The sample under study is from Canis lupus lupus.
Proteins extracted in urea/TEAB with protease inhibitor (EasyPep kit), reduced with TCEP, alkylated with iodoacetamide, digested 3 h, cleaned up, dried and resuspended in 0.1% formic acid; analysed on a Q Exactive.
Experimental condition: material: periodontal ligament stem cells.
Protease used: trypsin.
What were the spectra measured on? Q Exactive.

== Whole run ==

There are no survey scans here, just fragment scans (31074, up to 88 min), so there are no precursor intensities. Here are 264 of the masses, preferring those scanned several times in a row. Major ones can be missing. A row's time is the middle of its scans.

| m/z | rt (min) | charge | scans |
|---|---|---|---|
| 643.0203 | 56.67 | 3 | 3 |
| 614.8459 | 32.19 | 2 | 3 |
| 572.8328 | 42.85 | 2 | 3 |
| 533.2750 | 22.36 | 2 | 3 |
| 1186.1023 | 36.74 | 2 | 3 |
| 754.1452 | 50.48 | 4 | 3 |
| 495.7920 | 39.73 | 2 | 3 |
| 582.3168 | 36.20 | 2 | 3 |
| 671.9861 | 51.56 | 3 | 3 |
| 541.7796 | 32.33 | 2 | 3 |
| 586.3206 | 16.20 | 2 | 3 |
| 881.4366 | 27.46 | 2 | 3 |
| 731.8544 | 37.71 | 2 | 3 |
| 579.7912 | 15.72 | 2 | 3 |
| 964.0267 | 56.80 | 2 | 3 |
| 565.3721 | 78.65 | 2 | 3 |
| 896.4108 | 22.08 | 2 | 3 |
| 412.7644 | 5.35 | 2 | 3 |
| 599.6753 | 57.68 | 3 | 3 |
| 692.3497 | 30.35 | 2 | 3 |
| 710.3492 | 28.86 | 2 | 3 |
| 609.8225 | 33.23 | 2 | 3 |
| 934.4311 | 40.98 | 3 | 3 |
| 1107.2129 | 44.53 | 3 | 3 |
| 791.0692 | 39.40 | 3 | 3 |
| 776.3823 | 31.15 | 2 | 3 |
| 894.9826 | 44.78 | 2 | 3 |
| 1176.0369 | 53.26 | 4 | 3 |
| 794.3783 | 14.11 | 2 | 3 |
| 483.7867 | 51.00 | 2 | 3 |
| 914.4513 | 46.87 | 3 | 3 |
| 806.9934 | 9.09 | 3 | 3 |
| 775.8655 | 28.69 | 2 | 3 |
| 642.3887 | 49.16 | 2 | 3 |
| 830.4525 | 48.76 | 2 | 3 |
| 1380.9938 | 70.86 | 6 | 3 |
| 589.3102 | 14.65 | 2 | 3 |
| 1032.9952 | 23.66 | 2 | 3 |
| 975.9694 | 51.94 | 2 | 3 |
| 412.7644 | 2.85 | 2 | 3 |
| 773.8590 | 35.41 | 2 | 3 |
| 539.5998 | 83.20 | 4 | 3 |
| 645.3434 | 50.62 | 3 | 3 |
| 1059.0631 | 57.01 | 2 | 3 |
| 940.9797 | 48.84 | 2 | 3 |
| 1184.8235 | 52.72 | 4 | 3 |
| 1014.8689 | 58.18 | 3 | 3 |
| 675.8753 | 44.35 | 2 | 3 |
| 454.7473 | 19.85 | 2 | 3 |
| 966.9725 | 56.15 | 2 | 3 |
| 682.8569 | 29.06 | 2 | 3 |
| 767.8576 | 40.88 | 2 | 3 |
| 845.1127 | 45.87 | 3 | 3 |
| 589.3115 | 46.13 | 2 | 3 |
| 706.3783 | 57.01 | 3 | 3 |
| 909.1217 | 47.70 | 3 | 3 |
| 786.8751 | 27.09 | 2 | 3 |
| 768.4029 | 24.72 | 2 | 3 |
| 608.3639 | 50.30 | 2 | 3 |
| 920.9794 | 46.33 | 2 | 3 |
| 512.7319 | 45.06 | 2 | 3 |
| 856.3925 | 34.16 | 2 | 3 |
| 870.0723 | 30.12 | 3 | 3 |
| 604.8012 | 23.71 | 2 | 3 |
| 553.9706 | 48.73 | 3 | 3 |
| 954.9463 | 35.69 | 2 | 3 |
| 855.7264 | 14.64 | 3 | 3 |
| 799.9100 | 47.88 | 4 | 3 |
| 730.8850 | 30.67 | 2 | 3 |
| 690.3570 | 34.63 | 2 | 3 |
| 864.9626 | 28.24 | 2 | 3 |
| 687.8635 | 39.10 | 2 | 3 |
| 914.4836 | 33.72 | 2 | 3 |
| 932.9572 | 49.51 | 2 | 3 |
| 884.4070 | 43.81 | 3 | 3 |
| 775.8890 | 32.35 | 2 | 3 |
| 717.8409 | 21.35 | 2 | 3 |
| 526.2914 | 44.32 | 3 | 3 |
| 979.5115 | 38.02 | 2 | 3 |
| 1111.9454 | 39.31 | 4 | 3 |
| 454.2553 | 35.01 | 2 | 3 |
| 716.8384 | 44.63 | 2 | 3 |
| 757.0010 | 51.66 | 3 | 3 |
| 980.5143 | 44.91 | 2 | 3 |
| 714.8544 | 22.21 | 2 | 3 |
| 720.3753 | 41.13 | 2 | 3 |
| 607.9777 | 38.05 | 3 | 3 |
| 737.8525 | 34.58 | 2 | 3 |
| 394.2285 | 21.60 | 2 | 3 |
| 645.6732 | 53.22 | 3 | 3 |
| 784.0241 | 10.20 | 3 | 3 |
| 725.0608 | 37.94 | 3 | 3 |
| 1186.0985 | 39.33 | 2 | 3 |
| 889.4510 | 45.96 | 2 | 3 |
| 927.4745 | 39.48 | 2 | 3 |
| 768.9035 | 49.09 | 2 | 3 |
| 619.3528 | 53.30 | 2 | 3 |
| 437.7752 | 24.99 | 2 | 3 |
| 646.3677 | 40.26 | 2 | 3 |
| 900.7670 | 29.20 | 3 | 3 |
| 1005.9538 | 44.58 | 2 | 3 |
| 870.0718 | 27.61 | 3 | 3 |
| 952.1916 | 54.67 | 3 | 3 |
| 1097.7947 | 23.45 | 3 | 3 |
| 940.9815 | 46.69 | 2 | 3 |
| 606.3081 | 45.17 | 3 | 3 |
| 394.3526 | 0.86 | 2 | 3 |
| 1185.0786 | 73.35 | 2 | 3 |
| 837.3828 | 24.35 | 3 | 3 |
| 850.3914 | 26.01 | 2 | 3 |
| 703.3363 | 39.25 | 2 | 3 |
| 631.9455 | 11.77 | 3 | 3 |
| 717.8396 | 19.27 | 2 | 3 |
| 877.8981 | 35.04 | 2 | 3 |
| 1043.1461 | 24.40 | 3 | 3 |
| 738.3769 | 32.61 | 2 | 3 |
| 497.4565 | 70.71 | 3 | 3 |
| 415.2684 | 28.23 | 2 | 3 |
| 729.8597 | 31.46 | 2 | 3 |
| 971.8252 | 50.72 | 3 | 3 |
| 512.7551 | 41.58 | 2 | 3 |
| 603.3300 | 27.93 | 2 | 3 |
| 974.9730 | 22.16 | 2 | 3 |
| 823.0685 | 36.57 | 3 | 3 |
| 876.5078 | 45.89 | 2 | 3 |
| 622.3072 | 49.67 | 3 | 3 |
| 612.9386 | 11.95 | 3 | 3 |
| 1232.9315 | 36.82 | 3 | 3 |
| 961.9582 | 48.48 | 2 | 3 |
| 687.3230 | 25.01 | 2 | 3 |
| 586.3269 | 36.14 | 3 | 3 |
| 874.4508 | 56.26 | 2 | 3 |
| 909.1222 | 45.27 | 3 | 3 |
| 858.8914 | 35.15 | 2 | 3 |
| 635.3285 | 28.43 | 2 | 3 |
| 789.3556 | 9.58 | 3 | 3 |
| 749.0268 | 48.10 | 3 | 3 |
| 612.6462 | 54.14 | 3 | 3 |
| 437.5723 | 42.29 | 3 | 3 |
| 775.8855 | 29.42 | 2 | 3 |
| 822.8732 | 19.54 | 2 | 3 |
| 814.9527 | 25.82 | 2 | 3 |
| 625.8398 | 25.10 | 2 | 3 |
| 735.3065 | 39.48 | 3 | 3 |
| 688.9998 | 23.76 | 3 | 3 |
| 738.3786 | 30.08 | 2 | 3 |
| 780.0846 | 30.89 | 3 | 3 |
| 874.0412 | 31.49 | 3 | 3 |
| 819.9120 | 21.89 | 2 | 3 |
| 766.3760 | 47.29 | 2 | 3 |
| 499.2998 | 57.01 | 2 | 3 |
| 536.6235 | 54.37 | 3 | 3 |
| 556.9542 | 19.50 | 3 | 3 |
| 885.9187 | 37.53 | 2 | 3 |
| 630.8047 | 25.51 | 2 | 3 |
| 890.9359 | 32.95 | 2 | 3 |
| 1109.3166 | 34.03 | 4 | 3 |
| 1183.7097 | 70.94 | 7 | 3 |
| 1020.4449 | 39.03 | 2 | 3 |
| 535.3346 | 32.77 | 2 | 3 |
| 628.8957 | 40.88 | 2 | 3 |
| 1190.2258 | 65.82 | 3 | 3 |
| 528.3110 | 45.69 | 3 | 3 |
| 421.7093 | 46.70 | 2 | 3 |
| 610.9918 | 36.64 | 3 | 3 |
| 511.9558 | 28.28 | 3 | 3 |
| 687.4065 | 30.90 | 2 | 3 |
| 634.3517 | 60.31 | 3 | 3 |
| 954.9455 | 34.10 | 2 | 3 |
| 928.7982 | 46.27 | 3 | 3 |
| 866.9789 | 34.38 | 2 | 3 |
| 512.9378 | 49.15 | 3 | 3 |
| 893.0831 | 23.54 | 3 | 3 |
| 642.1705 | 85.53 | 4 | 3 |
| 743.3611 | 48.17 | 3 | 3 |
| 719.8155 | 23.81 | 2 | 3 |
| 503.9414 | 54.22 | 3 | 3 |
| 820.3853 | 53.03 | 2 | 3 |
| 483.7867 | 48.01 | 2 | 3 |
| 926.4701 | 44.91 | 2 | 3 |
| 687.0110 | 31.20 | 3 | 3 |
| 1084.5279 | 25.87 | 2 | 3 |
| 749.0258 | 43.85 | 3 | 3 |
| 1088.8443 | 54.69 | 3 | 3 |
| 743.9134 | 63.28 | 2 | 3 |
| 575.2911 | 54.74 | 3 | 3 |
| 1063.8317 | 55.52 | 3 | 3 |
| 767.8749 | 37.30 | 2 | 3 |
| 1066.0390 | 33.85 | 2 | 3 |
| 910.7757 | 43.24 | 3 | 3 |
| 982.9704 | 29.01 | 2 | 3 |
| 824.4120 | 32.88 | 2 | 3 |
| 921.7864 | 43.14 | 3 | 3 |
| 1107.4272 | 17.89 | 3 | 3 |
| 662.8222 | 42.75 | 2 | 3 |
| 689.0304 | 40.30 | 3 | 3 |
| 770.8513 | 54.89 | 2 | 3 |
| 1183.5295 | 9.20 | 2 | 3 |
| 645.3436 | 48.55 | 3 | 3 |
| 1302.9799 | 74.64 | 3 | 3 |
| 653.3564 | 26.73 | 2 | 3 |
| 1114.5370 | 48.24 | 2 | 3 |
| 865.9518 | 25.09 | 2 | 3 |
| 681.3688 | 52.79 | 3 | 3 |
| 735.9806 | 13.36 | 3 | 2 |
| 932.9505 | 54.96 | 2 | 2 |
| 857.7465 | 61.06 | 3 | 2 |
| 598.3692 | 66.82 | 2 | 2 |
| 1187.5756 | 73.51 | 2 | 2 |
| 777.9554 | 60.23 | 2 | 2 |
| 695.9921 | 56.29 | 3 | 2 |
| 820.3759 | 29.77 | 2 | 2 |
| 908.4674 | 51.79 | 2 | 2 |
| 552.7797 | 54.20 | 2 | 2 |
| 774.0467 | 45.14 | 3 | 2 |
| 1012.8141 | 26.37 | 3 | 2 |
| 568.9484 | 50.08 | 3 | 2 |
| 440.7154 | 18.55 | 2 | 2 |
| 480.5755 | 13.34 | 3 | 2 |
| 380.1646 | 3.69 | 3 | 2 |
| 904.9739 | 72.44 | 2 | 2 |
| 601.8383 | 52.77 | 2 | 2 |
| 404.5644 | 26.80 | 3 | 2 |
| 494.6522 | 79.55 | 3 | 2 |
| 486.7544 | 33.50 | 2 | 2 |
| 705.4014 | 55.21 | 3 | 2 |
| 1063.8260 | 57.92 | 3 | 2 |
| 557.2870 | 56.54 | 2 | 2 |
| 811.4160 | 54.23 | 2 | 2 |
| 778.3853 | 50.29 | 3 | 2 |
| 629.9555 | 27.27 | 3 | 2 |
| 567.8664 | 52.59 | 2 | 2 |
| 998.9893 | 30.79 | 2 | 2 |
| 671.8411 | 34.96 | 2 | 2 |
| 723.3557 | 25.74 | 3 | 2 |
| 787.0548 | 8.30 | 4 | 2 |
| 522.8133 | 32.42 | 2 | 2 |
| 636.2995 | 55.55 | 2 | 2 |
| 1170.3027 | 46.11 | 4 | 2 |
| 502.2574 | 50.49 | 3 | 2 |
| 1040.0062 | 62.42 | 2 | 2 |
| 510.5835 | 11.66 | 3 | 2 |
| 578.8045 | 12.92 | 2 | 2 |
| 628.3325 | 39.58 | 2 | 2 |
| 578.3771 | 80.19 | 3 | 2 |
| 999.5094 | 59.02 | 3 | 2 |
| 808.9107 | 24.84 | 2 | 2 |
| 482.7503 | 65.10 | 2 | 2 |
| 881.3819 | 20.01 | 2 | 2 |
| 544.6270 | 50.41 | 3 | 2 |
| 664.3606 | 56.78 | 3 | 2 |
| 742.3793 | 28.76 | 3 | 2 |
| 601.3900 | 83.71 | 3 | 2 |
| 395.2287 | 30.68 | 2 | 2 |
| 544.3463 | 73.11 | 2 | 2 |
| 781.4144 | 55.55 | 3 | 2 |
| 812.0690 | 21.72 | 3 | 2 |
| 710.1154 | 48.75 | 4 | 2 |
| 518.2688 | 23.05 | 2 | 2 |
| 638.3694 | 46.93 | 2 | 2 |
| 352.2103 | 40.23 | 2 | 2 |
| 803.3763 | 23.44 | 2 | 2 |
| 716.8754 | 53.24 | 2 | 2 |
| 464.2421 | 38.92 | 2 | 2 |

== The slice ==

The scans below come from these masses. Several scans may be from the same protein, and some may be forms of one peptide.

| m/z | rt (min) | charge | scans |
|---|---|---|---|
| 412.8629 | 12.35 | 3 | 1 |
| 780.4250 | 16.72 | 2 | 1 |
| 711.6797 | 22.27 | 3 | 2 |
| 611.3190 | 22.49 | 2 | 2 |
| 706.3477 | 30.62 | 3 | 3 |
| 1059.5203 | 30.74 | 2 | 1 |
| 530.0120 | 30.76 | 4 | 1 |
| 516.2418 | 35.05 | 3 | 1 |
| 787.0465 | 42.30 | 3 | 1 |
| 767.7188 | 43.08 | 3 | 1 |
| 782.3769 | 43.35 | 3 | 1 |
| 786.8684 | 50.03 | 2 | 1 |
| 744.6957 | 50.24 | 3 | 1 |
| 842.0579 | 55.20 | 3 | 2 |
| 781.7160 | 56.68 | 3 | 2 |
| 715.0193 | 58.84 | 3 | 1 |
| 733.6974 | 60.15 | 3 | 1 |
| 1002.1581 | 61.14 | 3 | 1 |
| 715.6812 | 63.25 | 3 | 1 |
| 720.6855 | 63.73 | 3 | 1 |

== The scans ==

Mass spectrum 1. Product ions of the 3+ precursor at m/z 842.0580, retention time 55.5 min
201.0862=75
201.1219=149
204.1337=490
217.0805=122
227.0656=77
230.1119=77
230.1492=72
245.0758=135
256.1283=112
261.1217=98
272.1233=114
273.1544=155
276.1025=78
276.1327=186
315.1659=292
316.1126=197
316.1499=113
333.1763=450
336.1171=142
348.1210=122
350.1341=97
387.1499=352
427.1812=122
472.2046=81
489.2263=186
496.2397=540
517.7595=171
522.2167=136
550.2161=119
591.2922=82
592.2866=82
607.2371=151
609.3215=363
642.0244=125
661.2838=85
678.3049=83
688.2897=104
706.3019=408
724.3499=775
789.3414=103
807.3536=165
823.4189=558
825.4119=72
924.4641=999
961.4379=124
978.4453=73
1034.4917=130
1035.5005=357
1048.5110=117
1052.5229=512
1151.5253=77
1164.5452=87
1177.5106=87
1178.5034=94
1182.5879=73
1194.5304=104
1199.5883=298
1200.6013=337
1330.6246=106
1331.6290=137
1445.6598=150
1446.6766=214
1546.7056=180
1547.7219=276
Explained peaks: nothing assigned
Possible peptides: unassigned

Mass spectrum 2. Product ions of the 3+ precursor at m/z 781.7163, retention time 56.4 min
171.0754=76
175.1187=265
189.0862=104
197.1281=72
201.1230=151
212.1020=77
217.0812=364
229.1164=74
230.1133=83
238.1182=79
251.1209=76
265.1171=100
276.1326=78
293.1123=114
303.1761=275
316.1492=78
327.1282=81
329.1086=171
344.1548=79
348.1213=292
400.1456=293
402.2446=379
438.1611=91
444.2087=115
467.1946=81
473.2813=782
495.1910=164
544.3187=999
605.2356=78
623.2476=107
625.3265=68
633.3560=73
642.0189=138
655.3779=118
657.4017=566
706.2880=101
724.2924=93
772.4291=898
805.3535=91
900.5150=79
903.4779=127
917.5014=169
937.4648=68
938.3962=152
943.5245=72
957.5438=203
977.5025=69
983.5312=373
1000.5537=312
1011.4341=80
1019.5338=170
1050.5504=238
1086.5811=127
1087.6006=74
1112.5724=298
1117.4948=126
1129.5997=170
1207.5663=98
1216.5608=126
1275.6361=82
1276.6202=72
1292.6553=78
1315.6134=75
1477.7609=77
Explained peaks: 175.1187 [y1], 189.0862 [a2], 201.1230 [internal TV], 212.1020 [internal QT-H2O], 217.0812 [b2], 229.1164 [internal DL], 230.1133 [internal QT], 265.1171 [internal YE-CO], 276.1326 [internal FQ], 293.1123 [internal YE], 303.1761 [y2], 316.1492 [internal TVD], 344.1548 [internal GK[Carbamyl]D], 348.1213 [b3], 402.2446 [y3], 444.2087 [internal QTVD], 467.1946 [a4], 473.2813 [y4], 495.1910 [b4], 544.3187 [y5], 605.2356 [b5-H2O], 623.2476 [b5], 657.4017 [y6], 706.2880 [b6-H2O], 724.2924 [b6], 772.4291 [y7], 805.3535 [b7-H2O], 938.3962 [b8], 943.5245 [y8], 983.5312 [y9-NH3], 1000.5537 [y9], 1112.5724 [y10-NH3], 1129.5997 [y10], 1275.6361 [y11-NH3], 1292.6553 [y11]
Possible peptides:
  TDMFQTVDLYEGK[Carbamyl]DLAAVQR, probable

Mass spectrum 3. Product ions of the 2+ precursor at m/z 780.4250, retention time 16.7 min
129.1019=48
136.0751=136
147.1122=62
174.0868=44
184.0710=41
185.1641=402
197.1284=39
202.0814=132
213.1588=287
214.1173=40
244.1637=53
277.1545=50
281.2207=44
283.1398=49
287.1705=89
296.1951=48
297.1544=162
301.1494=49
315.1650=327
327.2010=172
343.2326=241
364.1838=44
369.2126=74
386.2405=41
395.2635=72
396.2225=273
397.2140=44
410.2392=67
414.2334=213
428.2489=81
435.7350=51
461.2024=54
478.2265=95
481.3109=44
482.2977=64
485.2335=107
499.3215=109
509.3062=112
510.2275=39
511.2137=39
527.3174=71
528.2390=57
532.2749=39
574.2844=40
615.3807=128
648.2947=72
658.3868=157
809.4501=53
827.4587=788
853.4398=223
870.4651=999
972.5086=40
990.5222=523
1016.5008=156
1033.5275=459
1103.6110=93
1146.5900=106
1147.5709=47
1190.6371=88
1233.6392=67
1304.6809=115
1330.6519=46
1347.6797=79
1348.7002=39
Explained peaks: 129.1019 [y1-H2O], 136.0751 [Y immonium], 147.1122 [y1], 174.0868 [internal NS-CO], 184.0710 [internal NS-H2O], 185.1641 [a2], 197.1284 [internal PV], 202.0814 [internal NS], 213.1588 [b2], 214.1173 [internal VN], 277.1545 [internal LY], 283.1398 [internal VNS-H2O], 297.1544 [internal NSL-H2O], 301.1494 [internal VNS], 315.1650 [internal NSL], 327.2010 [b3], 343.2326 [y3], 364.1838 [internal SLY], 386.2405 [a4], 396.2225 [b4-H2O], 414.2334 [b4], 435.7350 [y8++], 478.2265 [internal NSLY], 499.3215 [a5], 509.3062 [b5-H2O], 527.3174 [b5], 528.2390 [internal PDGSK[Carbamyl]], 658.3868 [y6], 853.4398 [y8-NH3], 870.4651 [y8], 1016.5008 [y9-NH3], 1033.5275 [y9], 1233.6392 [y11], 1330.6519 [y12-NH3], 1347.6797 [y12]
Possible peptides:
  LVNSLYPDGSK[Carbamyl]PVK, probable

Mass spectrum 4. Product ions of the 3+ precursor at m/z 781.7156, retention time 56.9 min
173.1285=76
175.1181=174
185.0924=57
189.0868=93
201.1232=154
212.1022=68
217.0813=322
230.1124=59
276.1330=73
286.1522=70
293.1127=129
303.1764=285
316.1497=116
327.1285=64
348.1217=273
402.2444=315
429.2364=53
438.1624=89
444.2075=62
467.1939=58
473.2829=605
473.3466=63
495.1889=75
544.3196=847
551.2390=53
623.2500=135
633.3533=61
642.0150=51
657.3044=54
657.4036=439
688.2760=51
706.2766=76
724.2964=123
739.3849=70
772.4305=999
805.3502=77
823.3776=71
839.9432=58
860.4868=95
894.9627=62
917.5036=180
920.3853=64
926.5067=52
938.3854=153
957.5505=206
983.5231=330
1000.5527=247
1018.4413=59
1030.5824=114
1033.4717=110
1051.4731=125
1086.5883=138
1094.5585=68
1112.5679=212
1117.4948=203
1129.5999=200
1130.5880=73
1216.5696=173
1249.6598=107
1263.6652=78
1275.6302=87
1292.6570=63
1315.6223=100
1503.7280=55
The same precursor as scan 2. Recurring here: that scan's y3, y4, y5, y6, y7, y9, y10 and y11.
Explained peaks: 173.1285 [internal TV-CO], 175.1181 [y1], 189.0868 [a2], 201.1232 [internal TV], 212.1022 [internal QT-H2O], 217.0813 [b2], 230.1124 [internal QT], 276.1330 [internal FQ], 286.1522 [y2-NH3], 293.1127 [internal YE], 303.1764 [y2], 316.1497 [internal TVD], 348.1217 [b3], 402.2444 [y3], 429.2364 [internal TVDL], 444.2075 [internal QTVD], 467.1939 [a4], 473.2829 [y4], 495.1889 [b4], 544.3196 [y5], 623.2500 [b5], 657.4036 [y6], 724.2964 [b6], 772.4305 [y7], 805.3502 [b7-H2O], 920.3853 [b8-H2O], 926.5067 [y8-NH3], 938.3854 [b8], 983.5231 [y9-NH3], 1000.5527 [y9], 1033.4717 [b9-H2O], 1051.4731 [b9], 1112.5679 [y10-NH3], 1129.5999 [y10], 1275.6302 [y11-NH3], 1292.6570 [y11], 1503.7280 [y13-NH3]
Possible peptides:
  TDMFQTVDLYEGK[Carbamyl]DLAAVQR, probable

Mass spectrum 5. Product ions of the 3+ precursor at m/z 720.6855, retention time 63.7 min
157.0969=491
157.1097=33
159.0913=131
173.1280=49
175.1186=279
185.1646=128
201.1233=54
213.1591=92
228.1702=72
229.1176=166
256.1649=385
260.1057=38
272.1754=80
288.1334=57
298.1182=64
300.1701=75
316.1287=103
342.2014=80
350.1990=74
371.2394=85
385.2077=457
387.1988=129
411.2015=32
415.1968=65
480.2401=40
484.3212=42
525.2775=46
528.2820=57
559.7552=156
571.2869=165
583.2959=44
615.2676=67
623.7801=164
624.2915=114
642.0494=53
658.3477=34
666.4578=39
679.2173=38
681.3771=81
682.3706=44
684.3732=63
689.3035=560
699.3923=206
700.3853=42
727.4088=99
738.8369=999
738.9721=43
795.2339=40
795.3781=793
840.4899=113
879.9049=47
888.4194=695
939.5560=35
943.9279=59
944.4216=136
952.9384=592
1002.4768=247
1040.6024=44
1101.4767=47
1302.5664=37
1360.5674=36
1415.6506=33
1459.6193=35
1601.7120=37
Explained peaks: 157.0969 [b1], 157.1097 [y1-H2O], 159.0913 [W immonium], 175.1186 [y1], 185.1646 [internal IV-CO], 201.1233 [internal VE-CO], 213.1591 [internal IV], 228.1702 [a2], 229.1176 [internal VE], 256.1649 [b2], 260.1057 [internal MQ], 272.1754 [internal WI-CO], 288.1334 [internal EW-CO], 298.1182 [internal EW-H2O], 300.1701 [internal WI], 316.1287 [internal EW], 350.1990 [y6++], 385.2077 [b3], 387.1988 [y3], 415.1968 [internal VEW], 528.2820 [internal VEWI], 559.7552 [y10++], 571.2869 [b4], 583.2959 [y5-NH3], 615.2676 [y11-NH3++], 623.7801 [y11++], 681.3771 [y6-H2O], 684.3732 [b5], 689.3035 [y12++], 699.3923 [y6], 738.8369 [y13++], 795.3781 [y14++], 879.9049 [y15-NH3++], 888.4194 [y15++], 943.9279 [y16-H2O++], 944.4216 [y16-NH3++], 952.9384 [y16++], 1002.4768 [y17++], 1101.4767 [y10-NH3], 1360.5674 [y12-NH3]
Possible peptides:
  [Carbamyl]-LVEWIVMQC[Carbamidomethyl]GSDVGRPDR, probable

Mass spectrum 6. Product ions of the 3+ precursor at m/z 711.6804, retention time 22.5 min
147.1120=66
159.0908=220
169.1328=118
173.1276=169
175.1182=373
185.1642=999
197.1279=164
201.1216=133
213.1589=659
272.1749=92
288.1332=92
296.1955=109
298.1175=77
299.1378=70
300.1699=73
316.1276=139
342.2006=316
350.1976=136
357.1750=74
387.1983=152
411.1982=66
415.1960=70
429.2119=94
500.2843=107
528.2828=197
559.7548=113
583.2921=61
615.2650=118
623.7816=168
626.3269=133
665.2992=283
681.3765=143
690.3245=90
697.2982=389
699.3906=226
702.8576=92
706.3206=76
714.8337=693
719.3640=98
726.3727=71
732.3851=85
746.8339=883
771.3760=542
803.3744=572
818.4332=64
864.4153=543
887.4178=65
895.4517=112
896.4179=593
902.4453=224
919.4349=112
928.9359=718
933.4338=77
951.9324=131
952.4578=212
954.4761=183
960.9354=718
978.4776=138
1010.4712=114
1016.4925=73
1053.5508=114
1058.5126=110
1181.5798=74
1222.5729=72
Against scan 5, the neutral mass is about 27.02 Da lighter. Shared peaks include that scan's y1, y3, y6, y6++, y10++ and y11++.
Explained peaks: 159.0908 [W immonium], 175.1182 [y1], 185.1642 [a2], 213.1589 [b2], 272.1749 [internal WI-CO], 288.1332 [internal EW-CO], 298.1175 [internal EW-H2O], 300.1699 [internal WI], 316.1276 [internal EW], 342.2006 [b3], 350.1976 [y6++], 387.1983 [y3], 411.1982 [internal EWI-H2O], 415.1960 [internal VEW], 429.2119 [internal EWI], 500.2843 [a4], 528.2828 [b4], 559.7548 [y10++], 583.2921 [y5-NH3], 615.2650 [y11-NH3++], 623.7816 [y11++], 665.2992 [y12-CH4SO++], 681.3765 [y6-H2O], 697.2982 [y12++], 699.3906 [y6], 714.8337 [y13-CH4SO++], 746.8339 [y13++], 771.3760 [y14-CH4SO++], 803.3744 [y14++], 864.4153 [y15-CH4SO++], 887.4178 [y15-H2O++], 896.4179 [y15++], 928.9359 [y16-CH4SO++], 951.9324 [y16-H2O++], 960.9354 [y16++], 978.4776 [y17-CH4SO++], 1010.4712 [y17++]
Possible peptides:
  LVEWIVM[Oxidation]QC[Carbamidomethyl]GSDVGRPDR, confident

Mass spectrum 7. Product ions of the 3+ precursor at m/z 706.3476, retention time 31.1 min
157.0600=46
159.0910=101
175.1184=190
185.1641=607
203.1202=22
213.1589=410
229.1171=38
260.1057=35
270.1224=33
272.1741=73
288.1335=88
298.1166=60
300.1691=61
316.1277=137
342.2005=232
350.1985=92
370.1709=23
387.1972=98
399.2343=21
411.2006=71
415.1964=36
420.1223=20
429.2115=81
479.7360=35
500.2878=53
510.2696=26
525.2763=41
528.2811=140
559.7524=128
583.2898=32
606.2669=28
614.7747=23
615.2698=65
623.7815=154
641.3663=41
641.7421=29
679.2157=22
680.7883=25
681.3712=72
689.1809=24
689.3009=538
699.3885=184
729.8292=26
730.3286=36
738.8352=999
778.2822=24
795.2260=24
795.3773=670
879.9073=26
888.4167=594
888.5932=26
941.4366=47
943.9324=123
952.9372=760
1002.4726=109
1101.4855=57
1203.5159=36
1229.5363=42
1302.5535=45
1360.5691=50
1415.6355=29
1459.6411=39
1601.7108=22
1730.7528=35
Against scan 6, the neutral mass is about 16.00 Da lighter. The peaks in common include scan 6's b3, b4, y1, y3, y6, y6++, y10++ and y11++. Moved by the same mass, divided by the ion's charge: that scan's y12++ to 689.3009, y13++ to 738.8352, y14++ to 795.3773, y15++ to 888.4167, y16++ to 952.9372.
Explained peaks: 159.0910 [W immonium], 175.1184 [y1], 185.1641 [a2], 213.1589 [b2], 229.1171 [internal VE], 260.1057 [internal MQ], 272.1741 [internal WI-CO], 288.1335 [internal EW-CO], 298.1166 [internal EW-H2O], 300.1691 [internal WI], 316.1277 [internal EW], 342.2005 [b3], 350.1985 [y6++], 370.1709 [y3-NH3], 387.1972 [y3], 411.2006 [internal EWI-H2O], 415.1964 [internal VEW], 429.2115 [internal EWI], 479.7360 [y9++], 500.2878 [a4], 510.2696 [b4-H2O], 528.2811 [b4], 559.7524 [y10++], 583.2898 [y5-NH3], 614.7747 [y11-H2O++], 615.2698 [y11-NH3++], 623.7815 [y11++], 641.3663 [b5], 680.7883 [y12-NH3++], 681.3712 [y6-H2O], 689.3009 [y12++], 699.3885 [y6], 729.8292 [y13-H2O++], 730.3286 [y13-NH3++], 738.8352 [y13++], 795.3773 [y14++], 879.9073 [y15-NH3++], 888.4167 [y15++], 941.4366 [y9-NH3], 943.9324 [y16-H2O++], 952.9372 [y16++], 1002.4726 [y17++], 1229.5363 [y11-NH3], 1360.5691 [y12-NH3], 1459.6411 [y13-NH3]
Possible peptides:
  LVEWIVMQC[Carbamidomethyl]GSDVGRPDR, confident

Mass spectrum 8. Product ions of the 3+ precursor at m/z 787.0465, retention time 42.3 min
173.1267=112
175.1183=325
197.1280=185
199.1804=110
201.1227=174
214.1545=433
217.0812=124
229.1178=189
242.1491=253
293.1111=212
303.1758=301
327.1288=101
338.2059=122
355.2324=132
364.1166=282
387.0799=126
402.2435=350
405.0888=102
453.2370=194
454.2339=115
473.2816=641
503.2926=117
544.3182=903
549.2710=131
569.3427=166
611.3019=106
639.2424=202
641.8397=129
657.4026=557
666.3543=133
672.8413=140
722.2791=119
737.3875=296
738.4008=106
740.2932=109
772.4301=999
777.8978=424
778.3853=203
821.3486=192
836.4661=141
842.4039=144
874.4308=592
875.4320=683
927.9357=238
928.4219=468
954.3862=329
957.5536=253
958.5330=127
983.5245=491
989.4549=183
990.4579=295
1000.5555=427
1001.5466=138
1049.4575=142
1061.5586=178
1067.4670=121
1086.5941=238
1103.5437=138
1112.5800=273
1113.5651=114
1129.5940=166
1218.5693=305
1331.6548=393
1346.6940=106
Relative to scan 2, the neutral mass is about 15.99 Da heavier. Shared peaks include that scan's y2, y3, y4, y5, y6, y7, y9 and y10. Shifted by that mass: scan 2's b3 to 364.1166, b5 to 639.2424, b6 to 740.2932, b8 to 954.3862.
Explained peaks: 173.1267 [internal TV-CO], 175.1183 [y1], 201.1227 [internal TV], 217.0812 [b2], 229.1178 [internal DL], 242.1491 [internal AAV], 293.1111 [internal YE], 303.1758 [y2], 355.2324 [internal LAAV], 364.1166 [b3], 402.2435 [y3], 473.2816 [y4], 544.3182 [y5], 639.2424 [b5], 657.4026 [y6], 722.2791 [b6-H2O], 740.2932 [b6], 772.4301 [y7], 821.3486 [b7-H2O], 954.3862 [b8], 983.5245 [y9-NH3], 1000.5555 [y9], 1049.4575 [b9-H2O], 1067.4670 [b9], 1129.5940 [y10]
Possible peptides:
  TDM[Oxidation]FQTVDLYEGK[Carbamyl]DLAAVQR, probable

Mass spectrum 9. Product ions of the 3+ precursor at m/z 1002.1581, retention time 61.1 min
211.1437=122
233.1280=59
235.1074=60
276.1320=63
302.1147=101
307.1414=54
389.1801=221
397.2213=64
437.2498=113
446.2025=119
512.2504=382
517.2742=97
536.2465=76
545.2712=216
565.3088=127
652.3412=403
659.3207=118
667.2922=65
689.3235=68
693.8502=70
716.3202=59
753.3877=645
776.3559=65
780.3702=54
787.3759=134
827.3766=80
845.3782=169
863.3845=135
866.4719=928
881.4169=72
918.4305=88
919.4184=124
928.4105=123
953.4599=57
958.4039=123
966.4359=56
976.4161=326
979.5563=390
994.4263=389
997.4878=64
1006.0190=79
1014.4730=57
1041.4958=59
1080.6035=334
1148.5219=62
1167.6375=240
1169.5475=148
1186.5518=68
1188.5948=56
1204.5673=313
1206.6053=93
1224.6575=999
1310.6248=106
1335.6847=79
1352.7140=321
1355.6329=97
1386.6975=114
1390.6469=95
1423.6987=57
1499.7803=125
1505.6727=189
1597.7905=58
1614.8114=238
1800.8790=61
Explained peaks: 211.1437 [internal PL], 233.1280 [a2], 276.1320 [internal FQ], 302.1147 [internal WD], 389.1801 [b3], 397.2213 [internal PLW], 437.2498 [y3], 446.2025 [b4], 512.2504 [internal PLWD], 517.2742 [a5], 545.2712 [b5], 565.3088 [y4], 652.3412 [y5], 659.3207 [internal PLWDF], 689.3235 [b7], 753.3877 [y6], 776.3559 [b8], 787.3759 [internal PLWDFQ], 845.3782 [b9-H2O], 863.3845 [b9], 866.4719 [y7], 966.4359 [a10], 976.4161 [b10-H2O], 979.5563 [y8], 994.4263 [b10], 1006.0190 [y17++], 1080.6035 [y9], 1167.6375 [y10], 1186.5518 [b12-H2O], 1204.5673 [b12], 1224.6575 [y11], 1335.6847 [y12-NH3], 1352.7140 [y12], 1390.6469 [b13], 1499.7803 [y13], 1505.6727 [b14], 1597.7905 [y14-NH3], 1614.8114 [y14], 1800.8790 [y15]
Possible peptides:
  PYQGVGSSSMPLWDFQGSTILTSQYVR, confident

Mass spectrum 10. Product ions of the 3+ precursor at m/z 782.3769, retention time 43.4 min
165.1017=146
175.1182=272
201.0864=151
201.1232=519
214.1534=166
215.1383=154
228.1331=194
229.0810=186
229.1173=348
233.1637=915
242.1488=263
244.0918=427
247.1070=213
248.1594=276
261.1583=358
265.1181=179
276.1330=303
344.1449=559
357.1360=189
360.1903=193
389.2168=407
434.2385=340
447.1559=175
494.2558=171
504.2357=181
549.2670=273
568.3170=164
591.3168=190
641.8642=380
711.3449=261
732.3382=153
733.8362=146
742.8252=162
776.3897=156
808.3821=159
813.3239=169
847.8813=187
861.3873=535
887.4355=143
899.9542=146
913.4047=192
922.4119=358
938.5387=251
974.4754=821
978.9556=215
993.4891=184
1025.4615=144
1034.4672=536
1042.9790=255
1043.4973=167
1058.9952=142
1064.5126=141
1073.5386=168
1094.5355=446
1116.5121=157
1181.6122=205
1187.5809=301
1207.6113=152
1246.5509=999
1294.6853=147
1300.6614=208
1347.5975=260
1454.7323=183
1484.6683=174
Explained peaks: 233.1637 [a2], 248.1594 [y2], 261.1583 [b2], 389.2168 [b3], 434.2385 [y3], 549.2670 [y4], 733.8362 [y12-H2O++], 742.8252 [y12++], 776.3897 [y6], 847.8813 [y14-H2O++], 913.4047 [y15-H2O++], 922.4119 [y15++], 978.9556 [y16++], 1034.4672 [y8], 1042.9790 [y17++], 1116.5121 [y18++], 1246.5509 [y10], 1347.5975 [y11], 1484.6683 [y12]
Possible peptides:
  LFQLMVEHTPDEENIDWTK, confident

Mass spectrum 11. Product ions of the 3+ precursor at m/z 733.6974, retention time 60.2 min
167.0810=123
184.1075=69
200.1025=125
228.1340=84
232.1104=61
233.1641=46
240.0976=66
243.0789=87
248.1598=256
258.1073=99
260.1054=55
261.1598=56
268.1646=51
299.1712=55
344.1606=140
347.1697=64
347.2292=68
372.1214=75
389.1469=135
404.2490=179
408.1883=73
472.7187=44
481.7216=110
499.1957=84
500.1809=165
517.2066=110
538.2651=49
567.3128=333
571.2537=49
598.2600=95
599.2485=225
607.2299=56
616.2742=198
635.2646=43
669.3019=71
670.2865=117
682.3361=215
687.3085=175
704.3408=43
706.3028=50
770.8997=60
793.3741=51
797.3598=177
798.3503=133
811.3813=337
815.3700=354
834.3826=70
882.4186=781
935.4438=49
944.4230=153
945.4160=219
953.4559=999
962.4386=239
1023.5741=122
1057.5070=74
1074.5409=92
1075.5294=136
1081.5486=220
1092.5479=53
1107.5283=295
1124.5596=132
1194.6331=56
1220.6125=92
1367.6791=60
Explained peaks: 200.1025 [internal AQ], 228.1340 [internal QV], 232.1104 [a2], 233.1641 [internal FL-CO], 240.0976 [internal EQ-H2O], 243.0789 [b2-NH3], 248.1598 [y2], 258.1073 [internal EQ], 260.1054 [b2], 261.1598 [internal FL], 299.1712 [internal QVA], 347.1697 [internal AQF], 347.2292 [y3], 372.1214 [b3-NH3], 389.1469 [b3], 404.2490 [y4], 499.1957 [b4-H2O], 500.1809 [b4-NH3], 517.2066 [b4], 567.3128 [y5], 598.2600 [b5-H2O], 599.2485 [b5-NH3], 616.2742 [b5], 669.3019 [b6-H2O], 670.2865 [b6-NH3], 682.3361 [y6], 687.3085 [b6], 793.3741 [y7-H2O], 797.3598 [b7-H2O], 798.3503 [b7-NH3], 811.3813 [y7], 815.3700 [b7], 882.4186 [y8], 935.4438 [y9-H2O], 944.4230 [b8-H2O], 945.4160 [b8-NH3], 953.4559 [y9], 962.4386 [b8], 1057.5070 [b9-H2O], 1075.5294 [b9], 1107.5283 [y10-NH3], 1124.5596 [y10], 1220.6125 [y11-NH3], 1367.6791 [y12-NH3]
Possible peptides:
  QMEQVAQFLK[Carbamyl]AAEDYGVTK, probable

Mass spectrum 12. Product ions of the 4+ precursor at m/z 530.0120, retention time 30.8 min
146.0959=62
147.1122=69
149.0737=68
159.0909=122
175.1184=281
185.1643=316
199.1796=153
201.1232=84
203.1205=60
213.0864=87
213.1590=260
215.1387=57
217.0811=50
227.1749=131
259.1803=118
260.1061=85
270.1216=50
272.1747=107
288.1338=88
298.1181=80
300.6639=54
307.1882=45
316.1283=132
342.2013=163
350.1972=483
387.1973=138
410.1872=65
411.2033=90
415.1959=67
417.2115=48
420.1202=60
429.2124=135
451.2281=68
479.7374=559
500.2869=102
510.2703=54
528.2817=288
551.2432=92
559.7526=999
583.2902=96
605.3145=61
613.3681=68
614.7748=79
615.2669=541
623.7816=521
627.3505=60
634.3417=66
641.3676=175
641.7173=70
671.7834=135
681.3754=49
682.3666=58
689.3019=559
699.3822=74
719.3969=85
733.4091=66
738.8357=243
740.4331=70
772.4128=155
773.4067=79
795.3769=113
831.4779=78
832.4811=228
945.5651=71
Same neutral mass as scan 7, at another charge and at about the same time. Shared peaks include scan 7's y6, y6++, y9++, y10++, y11++, y12++, y13++ and y14++.
Explained peaks: 159.0909 [W immonium], 175.1184 [y1], 185.1643 [a2], 213.0864 [internal PD], 213.1590 [b2], 260.1061 [internal MQ], 288.1338 [internal EW-CO], 298.1181 [internal EW-H2O], 300.6639 [y5++], 316.1283 [internal EW], 342.2013 [b3], 350.1972 [y6++], 387.1973 [y3], 411.2033 [internal EWI-H2O], 415.1959 [internal VEW], 420.1202 [internal C[Carbamidomethyl]GSD], 429.2124 [internal EWI], 451.2281 [y8++], 479.7374 [y9++], 500.2869 [a4], 510.2703 [b4-H2O], 528.2817 [b4], 551.2432 [y10-NH3++], 559.7526 [y10++], 583.2902 [y5-NH3], 613.3681 [a5], 614.7748 [y11-H2O++], 615.2669 [y11-NH3++], 623.7816 [y11++], 641.3676 [b5], 681.3754 [y6-H2O], 682.3666 [y6-NH3], 689.3019 [y12++], 699.3822 [y6], 738.8357 [y13++], 740.4331 [b6], 795.3769 [y14++]
Possible peptides:
  LVEWIVMQC[Carbamidomethyl]GSDVGRPDR, confident

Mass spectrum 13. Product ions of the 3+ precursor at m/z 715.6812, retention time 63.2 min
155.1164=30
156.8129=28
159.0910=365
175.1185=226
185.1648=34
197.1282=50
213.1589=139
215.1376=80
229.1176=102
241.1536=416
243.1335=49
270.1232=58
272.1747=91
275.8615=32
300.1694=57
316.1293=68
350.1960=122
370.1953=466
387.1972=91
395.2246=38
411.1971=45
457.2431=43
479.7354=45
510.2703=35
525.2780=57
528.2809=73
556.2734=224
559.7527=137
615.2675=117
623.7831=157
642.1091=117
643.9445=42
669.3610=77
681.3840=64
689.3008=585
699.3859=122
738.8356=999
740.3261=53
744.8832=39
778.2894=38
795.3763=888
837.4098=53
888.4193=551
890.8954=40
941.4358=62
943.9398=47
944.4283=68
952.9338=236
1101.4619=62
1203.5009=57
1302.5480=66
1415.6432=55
Against scan 7, the neutral mass is about 28.00 Da heavier. Recurring here: that scan's y9++, y10++, y11++, y12++, y13++, y14++, y15++ and y16++. Moved by the same mass: that scan's b2 to 241.1536, b3 to 370.1953, b4 to 556.2734, b5 to 669.3610.
Explained peaks: 159.0910 [W immonium], 175.1185 [y1], 213.1589 [a2], 229.1176 [internal VE], 241.1536 [b2], 272.1747 [internal WI-CO], 300.1694 [internal WI], 316.1293 [internal EW], 350.1960 [y6++], 370.1953 [b3], 387.1972 [y3], 479.7354 [y9++], 528.2809 [a4], 556.2734 [b4], 559.7527 [y10++], 615.2675 [y11-NH3++], 623.7831 [y11++], 669.3610 [b5], 681.3840 [y6-H2O], 689.3008 [y12++], 699.3859 [y6], 738.8356 [y13++], 795.3763 [y14++], 888.4193 [y15++], 941.4358 [y9-NH3], 943.9398 [y16-H2O++], 944.4283 [y16-NH3++], 952.9338 [y16++], 1101.4619 [y10-NH3]
Possible peptides:
  [Formyl]-LVEWIVMQC[Carbamidomethyl]GSDVGRPDR, probable

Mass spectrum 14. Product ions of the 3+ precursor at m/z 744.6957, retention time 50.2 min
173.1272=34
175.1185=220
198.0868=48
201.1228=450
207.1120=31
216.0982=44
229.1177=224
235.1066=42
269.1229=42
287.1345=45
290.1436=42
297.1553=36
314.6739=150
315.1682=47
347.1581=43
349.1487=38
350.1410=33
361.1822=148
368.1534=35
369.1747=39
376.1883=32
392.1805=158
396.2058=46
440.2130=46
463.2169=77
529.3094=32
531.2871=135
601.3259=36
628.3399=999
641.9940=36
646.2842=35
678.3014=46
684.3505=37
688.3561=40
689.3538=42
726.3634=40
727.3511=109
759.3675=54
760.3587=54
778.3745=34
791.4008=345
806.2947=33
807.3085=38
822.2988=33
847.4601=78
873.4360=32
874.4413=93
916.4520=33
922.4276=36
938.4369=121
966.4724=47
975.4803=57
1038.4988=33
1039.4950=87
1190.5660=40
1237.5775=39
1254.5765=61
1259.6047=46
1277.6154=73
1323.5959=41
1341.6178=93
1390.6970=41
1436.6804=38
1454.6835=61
Explained peaks: nothing assigned
Possible peptides: not identified
Seems to contain ions of: DLYANTVLSGGTTM[Oxidation]YPGIADR [z=3] - 175.1185 [y1], 229.1177 [b2], 290.1436 [y2], 361.1822 [y3], 392.1805 [b3], 463.2169 [b4], 531.2871 [y5], 628.3399 [y6], 791.4008 [y7], 938.4369 [y8], 1254.5765 [y12], 1341.6178 [y13]

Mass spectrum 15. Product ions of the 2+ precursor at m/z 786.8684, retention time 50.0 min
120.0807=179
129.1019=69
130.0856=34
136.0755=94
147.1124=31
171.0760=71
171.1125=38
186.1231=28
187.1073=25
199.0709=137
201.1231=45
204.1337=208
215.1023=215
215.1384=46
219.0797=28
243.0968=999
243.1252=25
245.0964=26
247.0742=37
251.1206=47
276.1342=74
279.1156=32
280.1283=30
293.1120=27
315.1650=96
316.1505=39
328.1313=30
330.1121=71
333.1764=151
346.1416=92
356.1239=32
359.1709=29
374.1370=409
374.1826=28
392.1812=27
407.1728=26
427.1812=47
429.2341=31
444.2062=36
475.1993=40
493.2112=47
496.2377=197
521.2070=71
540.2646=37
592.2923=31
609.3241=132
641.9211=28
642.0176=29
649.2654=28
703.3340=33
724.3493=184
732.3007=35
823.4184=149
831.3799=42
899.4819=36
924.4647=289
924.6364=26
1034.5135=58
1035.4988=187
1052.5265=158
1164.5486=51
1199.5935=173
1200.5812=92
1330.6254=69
Explained peaks: 120.0807 [F immonium], 129.1019 [y1-H2O], 130.0856 [y1-NH3], 136.0755 [Y immonium], 147.1124 [y1], 186.1231 [y2-H2O], 187.1073 [y2-NH3], 201.1231 [internal TV], 204.1337 [y2], 215.1023 [a2], 219.0797 [internal DM-CO], 243.0968 [b2], 247.0742 [internal DM], 251.1206 [internal MF-CO], 276.1342 [internal FQ], 279.1156 [internal MF], 293.1120 [internal YE], 315.1650 [y3-H2O], 316.1505 [y3-NH3], 333.1764 [y3], 346.1416 [a3], 356.1239 [b3-H2O], 374.1370 [b3], 392.1812 [internal DLY], 407.1728 [internal MFQ], 429.2341 [internal TVDL], 444.2062 [internal QTVD], 493.2112 [a4], 496.2377 [y4], 521.2070 [b4], 592.2923 [y5-NH3], 609.3241 [y5], 649.2654 [b5], 724.3493 [y6], 732.3007 [b6-H2O], 823.4184 [y7], 924.4647 [y8], 1034.5135 [y9-H2O], 1035.4988 [y9-NH3], 1052.5265 [y9], 1199.5935 [y10], 1330.6254 [y11]
Possible peptides:
  [Delta:H(2)C(2)]-TDMFQTVDLYEGK, probable

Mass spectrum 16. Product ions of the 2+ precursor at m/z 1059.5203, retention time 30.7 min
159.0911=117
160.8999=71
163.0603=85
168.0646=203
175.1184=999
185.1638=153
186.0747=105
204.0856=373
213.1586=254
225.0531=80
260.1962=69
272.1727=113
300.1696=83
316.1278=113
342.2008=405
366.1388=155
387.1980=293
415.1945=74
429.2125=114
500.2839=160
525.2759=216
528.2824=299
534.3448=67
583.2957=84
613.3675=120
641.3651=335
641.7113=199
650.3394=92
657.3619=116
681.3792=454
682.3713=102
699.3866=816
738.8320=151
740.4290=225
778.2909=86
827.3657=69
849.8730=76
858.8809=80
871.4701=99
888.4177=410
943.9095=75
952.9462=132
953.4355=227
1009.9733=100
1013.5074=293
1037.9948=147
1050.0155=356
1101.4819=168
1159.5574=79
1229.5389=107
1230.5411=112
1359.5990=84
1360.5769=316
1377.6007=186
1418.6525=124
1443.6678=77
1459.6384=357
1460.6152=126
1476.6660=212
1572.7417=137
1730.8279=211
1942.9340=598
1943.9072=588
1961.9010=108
Explained peaks: 159.0911 [W immonium], 175.1184 [y1], 185.1638 [a2], 213.1586 [b2], 272.1727 [internal WI-CO], 300.1696 [internal WI], 316.1278 [internal EW], 342.2008 [b3], 387.1980 [y3], 415.1945 [internal VEW], 429.2125 [internal EWI], 500.2839 [a4], 528.2824 [b4], 583.2957 [y5-NH3], 613.3675 [a5], 641.3651 [b5], 681.3792 [y6-H2O], 682.3713 [y6-NH3], 699.3866 [y6], 738.8320 [y13++], 740.4290 [b6], 871.4701 [b7], 888.4177 [y15++], 952.9462 [y16++], 1050.0155 [precursor-H2O++], 1101.4819 [y10-NH3], 1159.5574 [b9], 1229.5389 [y11-NH3], 1230.5411 [y11-NH3 iso1], 1359.5990 [y12-H2O], 1360.5769 [y12-NH3], 1377.6007 [y12], 1418.6525 [b12], 1459.6384 [y13-NH3], 1476.6660 [y13], 1572.7417 [y14-NH3], 1730.8279 [b15], 1942.9340 [b17]
Possible peptides:
  LVEWIVMQC[Carbamidomethyl]GSDVGRPDR selected as M+1, confident

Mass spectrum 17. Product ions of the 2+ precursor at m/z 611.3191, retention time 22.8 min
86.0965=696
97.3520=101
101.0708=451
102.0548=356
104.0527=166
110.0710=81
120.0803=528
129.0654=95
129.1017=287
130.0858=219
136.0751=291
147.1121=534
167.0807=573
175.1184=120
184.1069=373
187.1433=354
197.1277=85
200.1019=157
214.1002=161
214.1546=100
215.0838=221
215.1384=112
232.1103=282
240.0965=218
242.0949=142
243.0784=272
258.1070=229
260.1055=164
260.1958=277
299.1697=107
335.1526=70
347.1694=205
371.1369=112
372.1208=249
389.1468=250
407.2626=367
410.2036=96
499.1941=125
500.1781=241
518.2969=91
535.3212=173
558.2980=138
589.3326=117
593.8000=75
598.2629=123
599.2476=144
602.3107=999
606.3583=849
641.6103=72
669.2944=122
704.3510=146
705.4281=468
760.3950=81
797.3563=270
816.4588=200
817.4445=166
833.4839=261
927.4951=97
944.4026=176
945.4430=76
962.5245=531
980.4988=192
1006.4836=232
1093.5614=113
Compared with scan 11, this peptide measures about 977.45 Da lighter. Recurring here: scan 11's b2 and b3. Shifted by that mass: scan 11's y10 to 147.1121 (y1 here).
Explained peaks: 86.0965 [L/I immonium], 101.0708 [a1], 102.0548 [E immonium], 104.0527 [M immonium], 120.0803 [F immonium], 129.1017 [y1-H2O], 130.0858 [y1-NH3], 147.1121 [y1], 200.1019 [internal AQ], 232.1103 [a2], 240.0965 [internal EQ-H2O], 242.0949 [b2-H2O], 243.0784 [b2-NH3], 258.1070 [internal EQ], 260.1055 [b2], 260.1958 [y2], 299.1697 [internal QVA], 347.1694 [internal AQF], 371.1369 [b3-H2O], 372.1208 [b3-NH3], 389.1468 [b3], 407.2626 [y3], 499.1941 [b4-H2O], 500.1781 [b4-NH3], 518.2969 [y4-NH3], 535.3212 [y4], 589.3326 [y5-NH3], 598.2629 [b5-H2O], 599.2476 [b5-NH3], 602.3107 [precursor-H2O++], 606.3583 [y5], 669.2944 [b6-H2O], 705.4281 [y6], 797.3563 [b7-H2O], 816.4588 [y7-NH3], 833.4839 [y7], 962.5245 [y8], 1093.5614 [y9]
Possible peptides:
  QMEQVAQFLK, confident

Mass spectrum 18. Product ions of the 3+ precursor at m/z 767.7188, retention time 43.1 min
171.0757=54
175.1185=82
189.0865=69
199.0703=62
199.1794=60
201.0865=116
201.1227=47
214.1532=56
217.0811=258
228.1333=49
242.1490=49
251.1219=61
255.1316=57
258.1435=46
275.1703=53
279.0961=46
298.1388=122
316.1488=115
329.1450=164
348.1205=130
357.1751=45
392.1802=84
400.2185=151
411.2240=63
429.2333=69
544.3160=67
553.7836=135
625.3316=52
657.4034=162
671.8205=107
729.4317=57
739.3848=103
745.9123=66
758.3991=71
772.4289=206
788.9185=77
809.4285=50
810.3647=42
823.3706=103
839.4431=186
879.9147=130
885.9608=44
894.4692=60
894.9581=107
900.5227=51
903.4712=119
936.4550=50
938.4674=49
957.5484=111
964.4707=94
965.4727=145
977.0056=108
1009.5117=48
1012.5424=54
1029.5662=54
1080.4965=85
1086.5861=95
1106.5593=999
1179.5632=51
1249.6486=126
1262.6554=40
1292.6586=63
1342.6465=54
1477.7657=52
Explained peaks: 175.1185 [y1], 189.0865 [a2], 199.0703 [b2-H2O], 217.0811 [b2], 242.1490 [internal AAV], 298.1388 [internal TVD-H2O], 316.1488 [internal TVD], 348.1205 [b3], 392.1802 [internal DLY], 429.2333 [internal TVDL], 544.3160 [y5], 625.3316 [y11++], 657.4034 [y6], 739.3848 [y13++], 772.4289 [y7], 788.9185 [y14++], 823.3706 [b7], 839.4431 [y15++], 894.4692 [y16-H2O++], 894.9581 [y16-NH3++], 900.5227 [y8], 903.4712 [y16++], 957.5484 [y9], 977.0056 [y17++], 1086.5861 [y10], 1249.6486 [y11], 1477.7657 [y13]
Possible peptides:
  TDMFQTVDLYEGKDLAAVQR selected as M+1, probable

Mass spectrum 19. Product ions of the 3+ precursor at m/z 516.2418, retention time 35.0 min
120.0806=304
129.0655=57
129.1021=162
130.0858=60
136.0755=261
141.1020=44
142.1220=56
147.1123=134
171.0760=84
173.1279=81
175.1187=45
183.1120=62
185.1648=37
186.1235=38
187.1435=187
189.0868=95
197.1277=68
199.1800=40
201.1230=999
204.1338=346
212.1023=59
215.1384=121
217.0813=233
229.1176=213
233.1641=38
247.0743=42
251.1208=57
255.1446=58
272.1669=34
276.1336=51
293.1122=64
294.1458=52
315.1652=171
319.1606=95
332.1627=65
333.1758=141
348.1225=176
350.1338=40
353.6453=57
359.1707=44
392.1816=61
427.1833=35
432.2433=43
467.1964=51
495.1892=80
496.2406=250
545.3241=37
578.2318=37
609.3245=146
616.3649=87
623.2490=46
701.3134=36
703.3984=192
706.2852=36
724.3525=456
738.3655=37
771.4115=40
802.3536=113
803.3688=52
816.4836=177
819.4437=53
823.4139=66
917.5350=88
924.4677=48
Compared with scan 15, the neutral mass is about 26.02 Da lighter. The peaks in common include scan 15's y1, y2, y3, y4, y5, y6, y7 and y8. Moved by the same mass: that scan's b2 to 217.0813, b3 to 348.1225, b4 to 495.1892, b5 to 623.2490.
Explained peaks: 120.0806 [F immonium], 129.1021 [y1-H2O], 130.0858 [y1-NH3], 136.0755 [Y immonium], 147.1123 [y1], 173.1279 [internal TV-CO], 183.1120 [internal TV-H2O], 186.1235 [y2-H2O], 189.0868 [a2], 201.1230 [internal TV], 204.1338 [y2], 217.0813 [b2], 229.1176 [internal DL], 247.0743 [internal DM], 276.1336 [internal FQ], 293.1122 [internal YE], 315.1652 [y3-H2O], 333.1758 [y3], 348.1225 [b3], 350.1338 [internal YEG], 392.1816 [internal DLY], 467.1964 [a4], 495.1892 [b4], 496.2406 [y4], 609.3245 [y5], 623.2490 [b5], 706.2852 [b6-H2O], 724.3525 [y6], 823.4139 [y7], 924.4677 [y8]
Possible peptides:
  TDMFQTVDLYEGK, confident
Probably mixed in: LTLSALLDGK [z=2] - 215.1384 [b2], 319.1606 [y3], 432.2433 [y4], 616.3649 [y6], 703.3984 [y7], 816.4836 [y8], 917.5350 [y9]

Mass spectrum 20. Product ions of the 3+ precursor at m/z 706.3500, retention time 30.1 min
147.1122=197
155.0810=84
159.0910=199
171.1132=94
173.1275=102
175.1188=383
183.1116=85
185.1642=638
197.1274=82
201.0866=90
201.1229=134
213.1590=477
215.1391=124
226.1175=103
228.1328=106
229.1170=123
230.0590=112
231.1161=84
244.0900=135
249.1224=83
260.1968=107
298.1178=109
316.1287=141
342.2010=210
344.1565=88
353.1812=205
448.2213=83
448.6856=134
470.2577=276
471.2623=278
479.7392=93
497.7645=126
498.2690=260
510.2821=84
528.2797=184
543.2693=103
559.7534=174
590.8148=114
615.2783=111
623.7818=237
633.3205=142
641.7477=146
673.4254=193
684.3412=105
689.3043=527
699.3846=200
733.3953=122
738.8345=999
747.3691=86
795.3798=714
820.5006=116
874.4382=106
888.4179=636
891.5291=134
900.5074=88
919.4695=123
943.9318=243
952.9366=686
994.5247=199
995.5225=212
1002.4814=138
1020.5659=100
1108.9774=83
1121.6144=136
Same precursor as scan 7. Shared peaks include that scan's y10++, y11++, y12++, y13++, y14++, y15++, y16++ and y17++.
Explained peaks: 159.0910 [W immonium], 175.1188 [y1], 185.1642 [a2], 201.1229 [internal VE-CO], 213.1590 [b2], 229.1170 [internal VE], 231.1161 [internal VM], 298.1178 [internal EW-H2O], 316.1287 [internal EW], 342.2010 [b3], 479.7392 [y9++], 528.2797 [b4], 559.7534 [y10++], 623.7818 [y11++], 689.3043 [y12++], 699.3846 [y6], 738.8345 [y13++], 795.3798 [y14++], 888.4179 [y15++], 943.9318 [y16-H2O++], 952.9366 [y16++], 1002.4814 [y17++]
Possible peptides:
  LVEWIVMQC[Carbamidomethyl]GSDVGRPDR, confident

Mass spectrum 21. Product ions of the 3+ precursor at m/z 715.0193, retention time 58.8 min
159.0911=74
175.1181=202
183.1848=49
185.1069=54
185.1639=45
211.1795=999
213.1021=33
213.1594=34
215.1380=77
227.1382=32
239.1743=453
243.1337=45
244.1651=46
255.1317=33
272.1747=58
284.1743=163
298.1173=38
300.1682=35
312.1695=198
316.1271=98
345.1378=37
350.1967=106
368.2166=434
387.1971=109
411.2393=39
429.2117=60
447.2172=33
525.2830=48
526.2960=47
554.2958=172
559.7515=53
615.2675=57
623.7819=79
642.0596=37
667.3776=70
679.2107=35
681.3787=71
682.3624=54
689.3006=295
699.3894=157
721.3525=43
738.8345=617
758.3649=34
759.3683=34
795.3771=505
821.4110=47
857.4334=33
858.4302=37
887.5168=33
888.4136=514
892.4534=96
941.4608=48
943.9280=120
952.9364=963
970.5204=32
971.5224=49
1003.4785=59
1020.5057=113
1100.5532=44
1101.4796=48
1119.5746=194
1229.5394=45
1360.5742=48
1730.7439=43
Against scan 20, this peptide measures about 26.01 Da heavier. Shared peaks include scan 20's y6, y10++, y11++, y12++, y13++, y14++, y15++ and y16++. Moved by the same mass: that scan's b2 to 239.1743, b3 to 368.2166, b4 to 554.2958.
Explained peaks: 159.0911 [W immonium], 175.1181 [y1], 185.1639 [internal IV-CO], 211.1795 [a2], 213.1594 [internal IV], 239.1743 [b2], 272.1747 [internal WI-CO], 298.1173 [internal EW-H2O], 300.1682 [internal WI], 316.1271 [internal EW], 350.1967 [y6++], 368.2166 [b3], 387.1971 [y3], 429.2117 [internal EWI], 525.2830 [y4-H2O], 526.2960 [a4], 554.2958 [b4], 559.7515 [y10++], 615.2675 [y11-NH3++], 623.7819 [y11++], 667.3776 [b5], 681.3787 [y6-H2O], 682.3624 [y6-NH3], 689.3006 [y12++], 699.3894 [y6], 738.8345 [y13++], 795.3771 [y14++], 888.4136 [y15++], 943.9280 [y16-H2O++], 952.9364 [y16++], 1101.4796 [y10-NH3], 1360.5742 [y12-NH3]
Possible peptides:
  [Delta:H(2)C(2)]-LVEWIVMQC[Carbamidomethyl]GSDVGRPDR, probable

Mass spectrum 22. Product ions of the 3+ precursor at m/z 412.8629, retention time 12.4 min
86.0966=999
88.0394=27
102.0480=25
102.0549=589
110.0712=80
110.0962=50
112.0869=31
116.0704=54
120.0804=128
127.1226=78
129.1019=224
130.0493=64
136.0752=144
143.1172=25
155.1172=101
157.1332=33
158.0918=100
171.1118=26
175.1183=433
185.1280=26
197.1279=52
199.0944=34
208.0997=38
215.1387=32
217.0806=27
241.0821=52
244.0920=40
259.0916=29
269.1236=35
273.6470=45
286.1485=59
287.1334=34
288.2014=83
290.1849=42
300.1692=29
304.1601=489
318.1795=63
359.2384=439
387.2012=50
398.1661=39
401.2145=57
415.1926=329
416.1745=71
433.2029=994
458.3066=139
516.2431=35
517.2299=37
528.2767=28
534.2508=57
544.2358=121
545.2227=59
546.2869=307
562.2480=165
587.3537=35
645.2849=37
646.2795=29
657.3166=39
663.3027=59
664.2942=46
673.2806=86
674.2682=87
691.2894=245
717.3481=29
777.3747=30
Explained peaks: 86.0966 [L/I immonium], 88.0394 [D immonium], 102.0549 [E immonium], 112.0869 [R-NH3 immonium], 127.1226 [a1], 136.0752 [Y immonium], 155.1172 [b1], 158.0918 [y1-NH3], 175.1183 [y1], 208.0997 [b3-H2O++], 241.0821 [internal EE-H2O], 259.0916 [internal EE], 273.6470 [y4++], 286.1485 [y2-H2O], 287.1334 [y2-NH3], 290.1849 [a2], 300.1692 [b2-H2O], 304.1601 [y2], 318.1795 [b2], 415.1926 [b3-H2O], 433.2029 [b3], 528.2767 [y4-H2O], 534.2508 [a4], 544.2358 [b4-H2O], 545.2227 [b4-NH3], 546.2869 [y4], 562.2480 [b4], 657.3166 [y5-H2O], 673.2806 [b5-H2O], 674.2682 [b5-NH3], 691.2894 [b5]
Possible peptides:
  [Delta:H(2)C(2)]-KYDEELEER, probable

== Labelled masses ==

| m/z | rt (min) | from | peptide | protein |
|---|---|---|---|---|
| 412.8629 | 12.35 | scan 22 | [Delta:H(2)C(2)]-KYDEELEER | TAGLN |
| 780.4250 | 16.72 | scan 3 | LVNSLYPDGSK[Carbamyl]PVK | TAGLN |
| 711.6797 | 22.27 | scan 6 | LVEWIVM[Oxidation]QC[Carbamidomethyl]GSDVGRPDR | TAGLN |
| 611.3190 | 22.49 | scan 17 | QMEQVAQFLK | TAGLN |
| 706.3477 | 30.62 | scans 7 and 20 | LVEWIVMQC[Carbamidomethyl]GSDVGRPDR | TAGLN |
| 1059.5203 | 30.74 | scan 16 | LVEWIVMQC[Carbamidomethyl]GSDVGRPDR selected as M+1 | TAGLN |
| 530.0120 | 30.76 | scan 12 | LVEWIVMQC[Carbamidomethyl]GSDVGRPDR | TAGLN |
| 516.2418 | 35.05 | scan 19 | TDMFQTVDLYEGK | TAGLN |
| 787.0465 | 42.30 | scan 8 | TDM[Oxidation]FQTVDLYEGK[Carbamyl]DLAAVQR | TAGLN |
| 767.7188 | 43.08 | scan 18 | TDMFQTVDLYEGKDLAAVQR selected as M+1 | TAGLN |
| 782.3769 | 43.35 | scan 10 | LFQLMVEHTPDEENIDWTK | LMAN2 |
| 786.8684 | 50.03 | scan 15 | [Delta:H(2)C(2)]-TDMFQTVDLYEGK | TAGLN |
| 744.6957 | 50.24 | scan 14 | unlabelled | - |
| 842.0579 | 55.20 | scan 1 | unlabelled | - |
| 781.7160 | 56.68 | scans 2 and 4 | TDMFQTVDLYEGK[Carbamyl]DLAAVQR | TAGLN |
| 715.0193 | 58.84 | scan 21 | [Delta:H(2)C(2)]-LVEWIVMQC[Carbamidomethyl]GSDVGRPDR | TAGLN |
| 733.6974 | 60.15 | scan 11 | QMEQVAQFLK[Carbamyl]AAEDYGVTK | TAGLN |
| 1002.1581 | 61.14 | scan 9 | PYQGVGSSSMPLWDFQGSTILTSQYVR | LMAN2 |
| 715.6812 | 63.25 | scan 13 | [Formyl]-LVEWIVMQC[Carbamidomethyl]GSDVGRPDR | TAGLN |
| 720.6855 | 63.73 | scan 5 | [Carbamyl]-LVEWIVMQC[Carbamidomethyl]GSDVGRPDR | TAGLN |

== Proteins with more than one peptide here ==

- Scans 2, 3, 4, 5, 6, 7, 8, 11, 12, 13, 15, 16, 17, 18, 19, 20, 21 and 22: 7 peptides of Transgelin (TAGLN, A0A8C0RDD6). These scans cover residues 21-47, 65-78 and 90-128 of its 201 residues.
- Scans 9 and 10: 2 peptides of Vesicular integral-membrane protein VIP36 (LMAN2, P49256). These scans cover residues 63-89 and 273-291 of its 356 residues.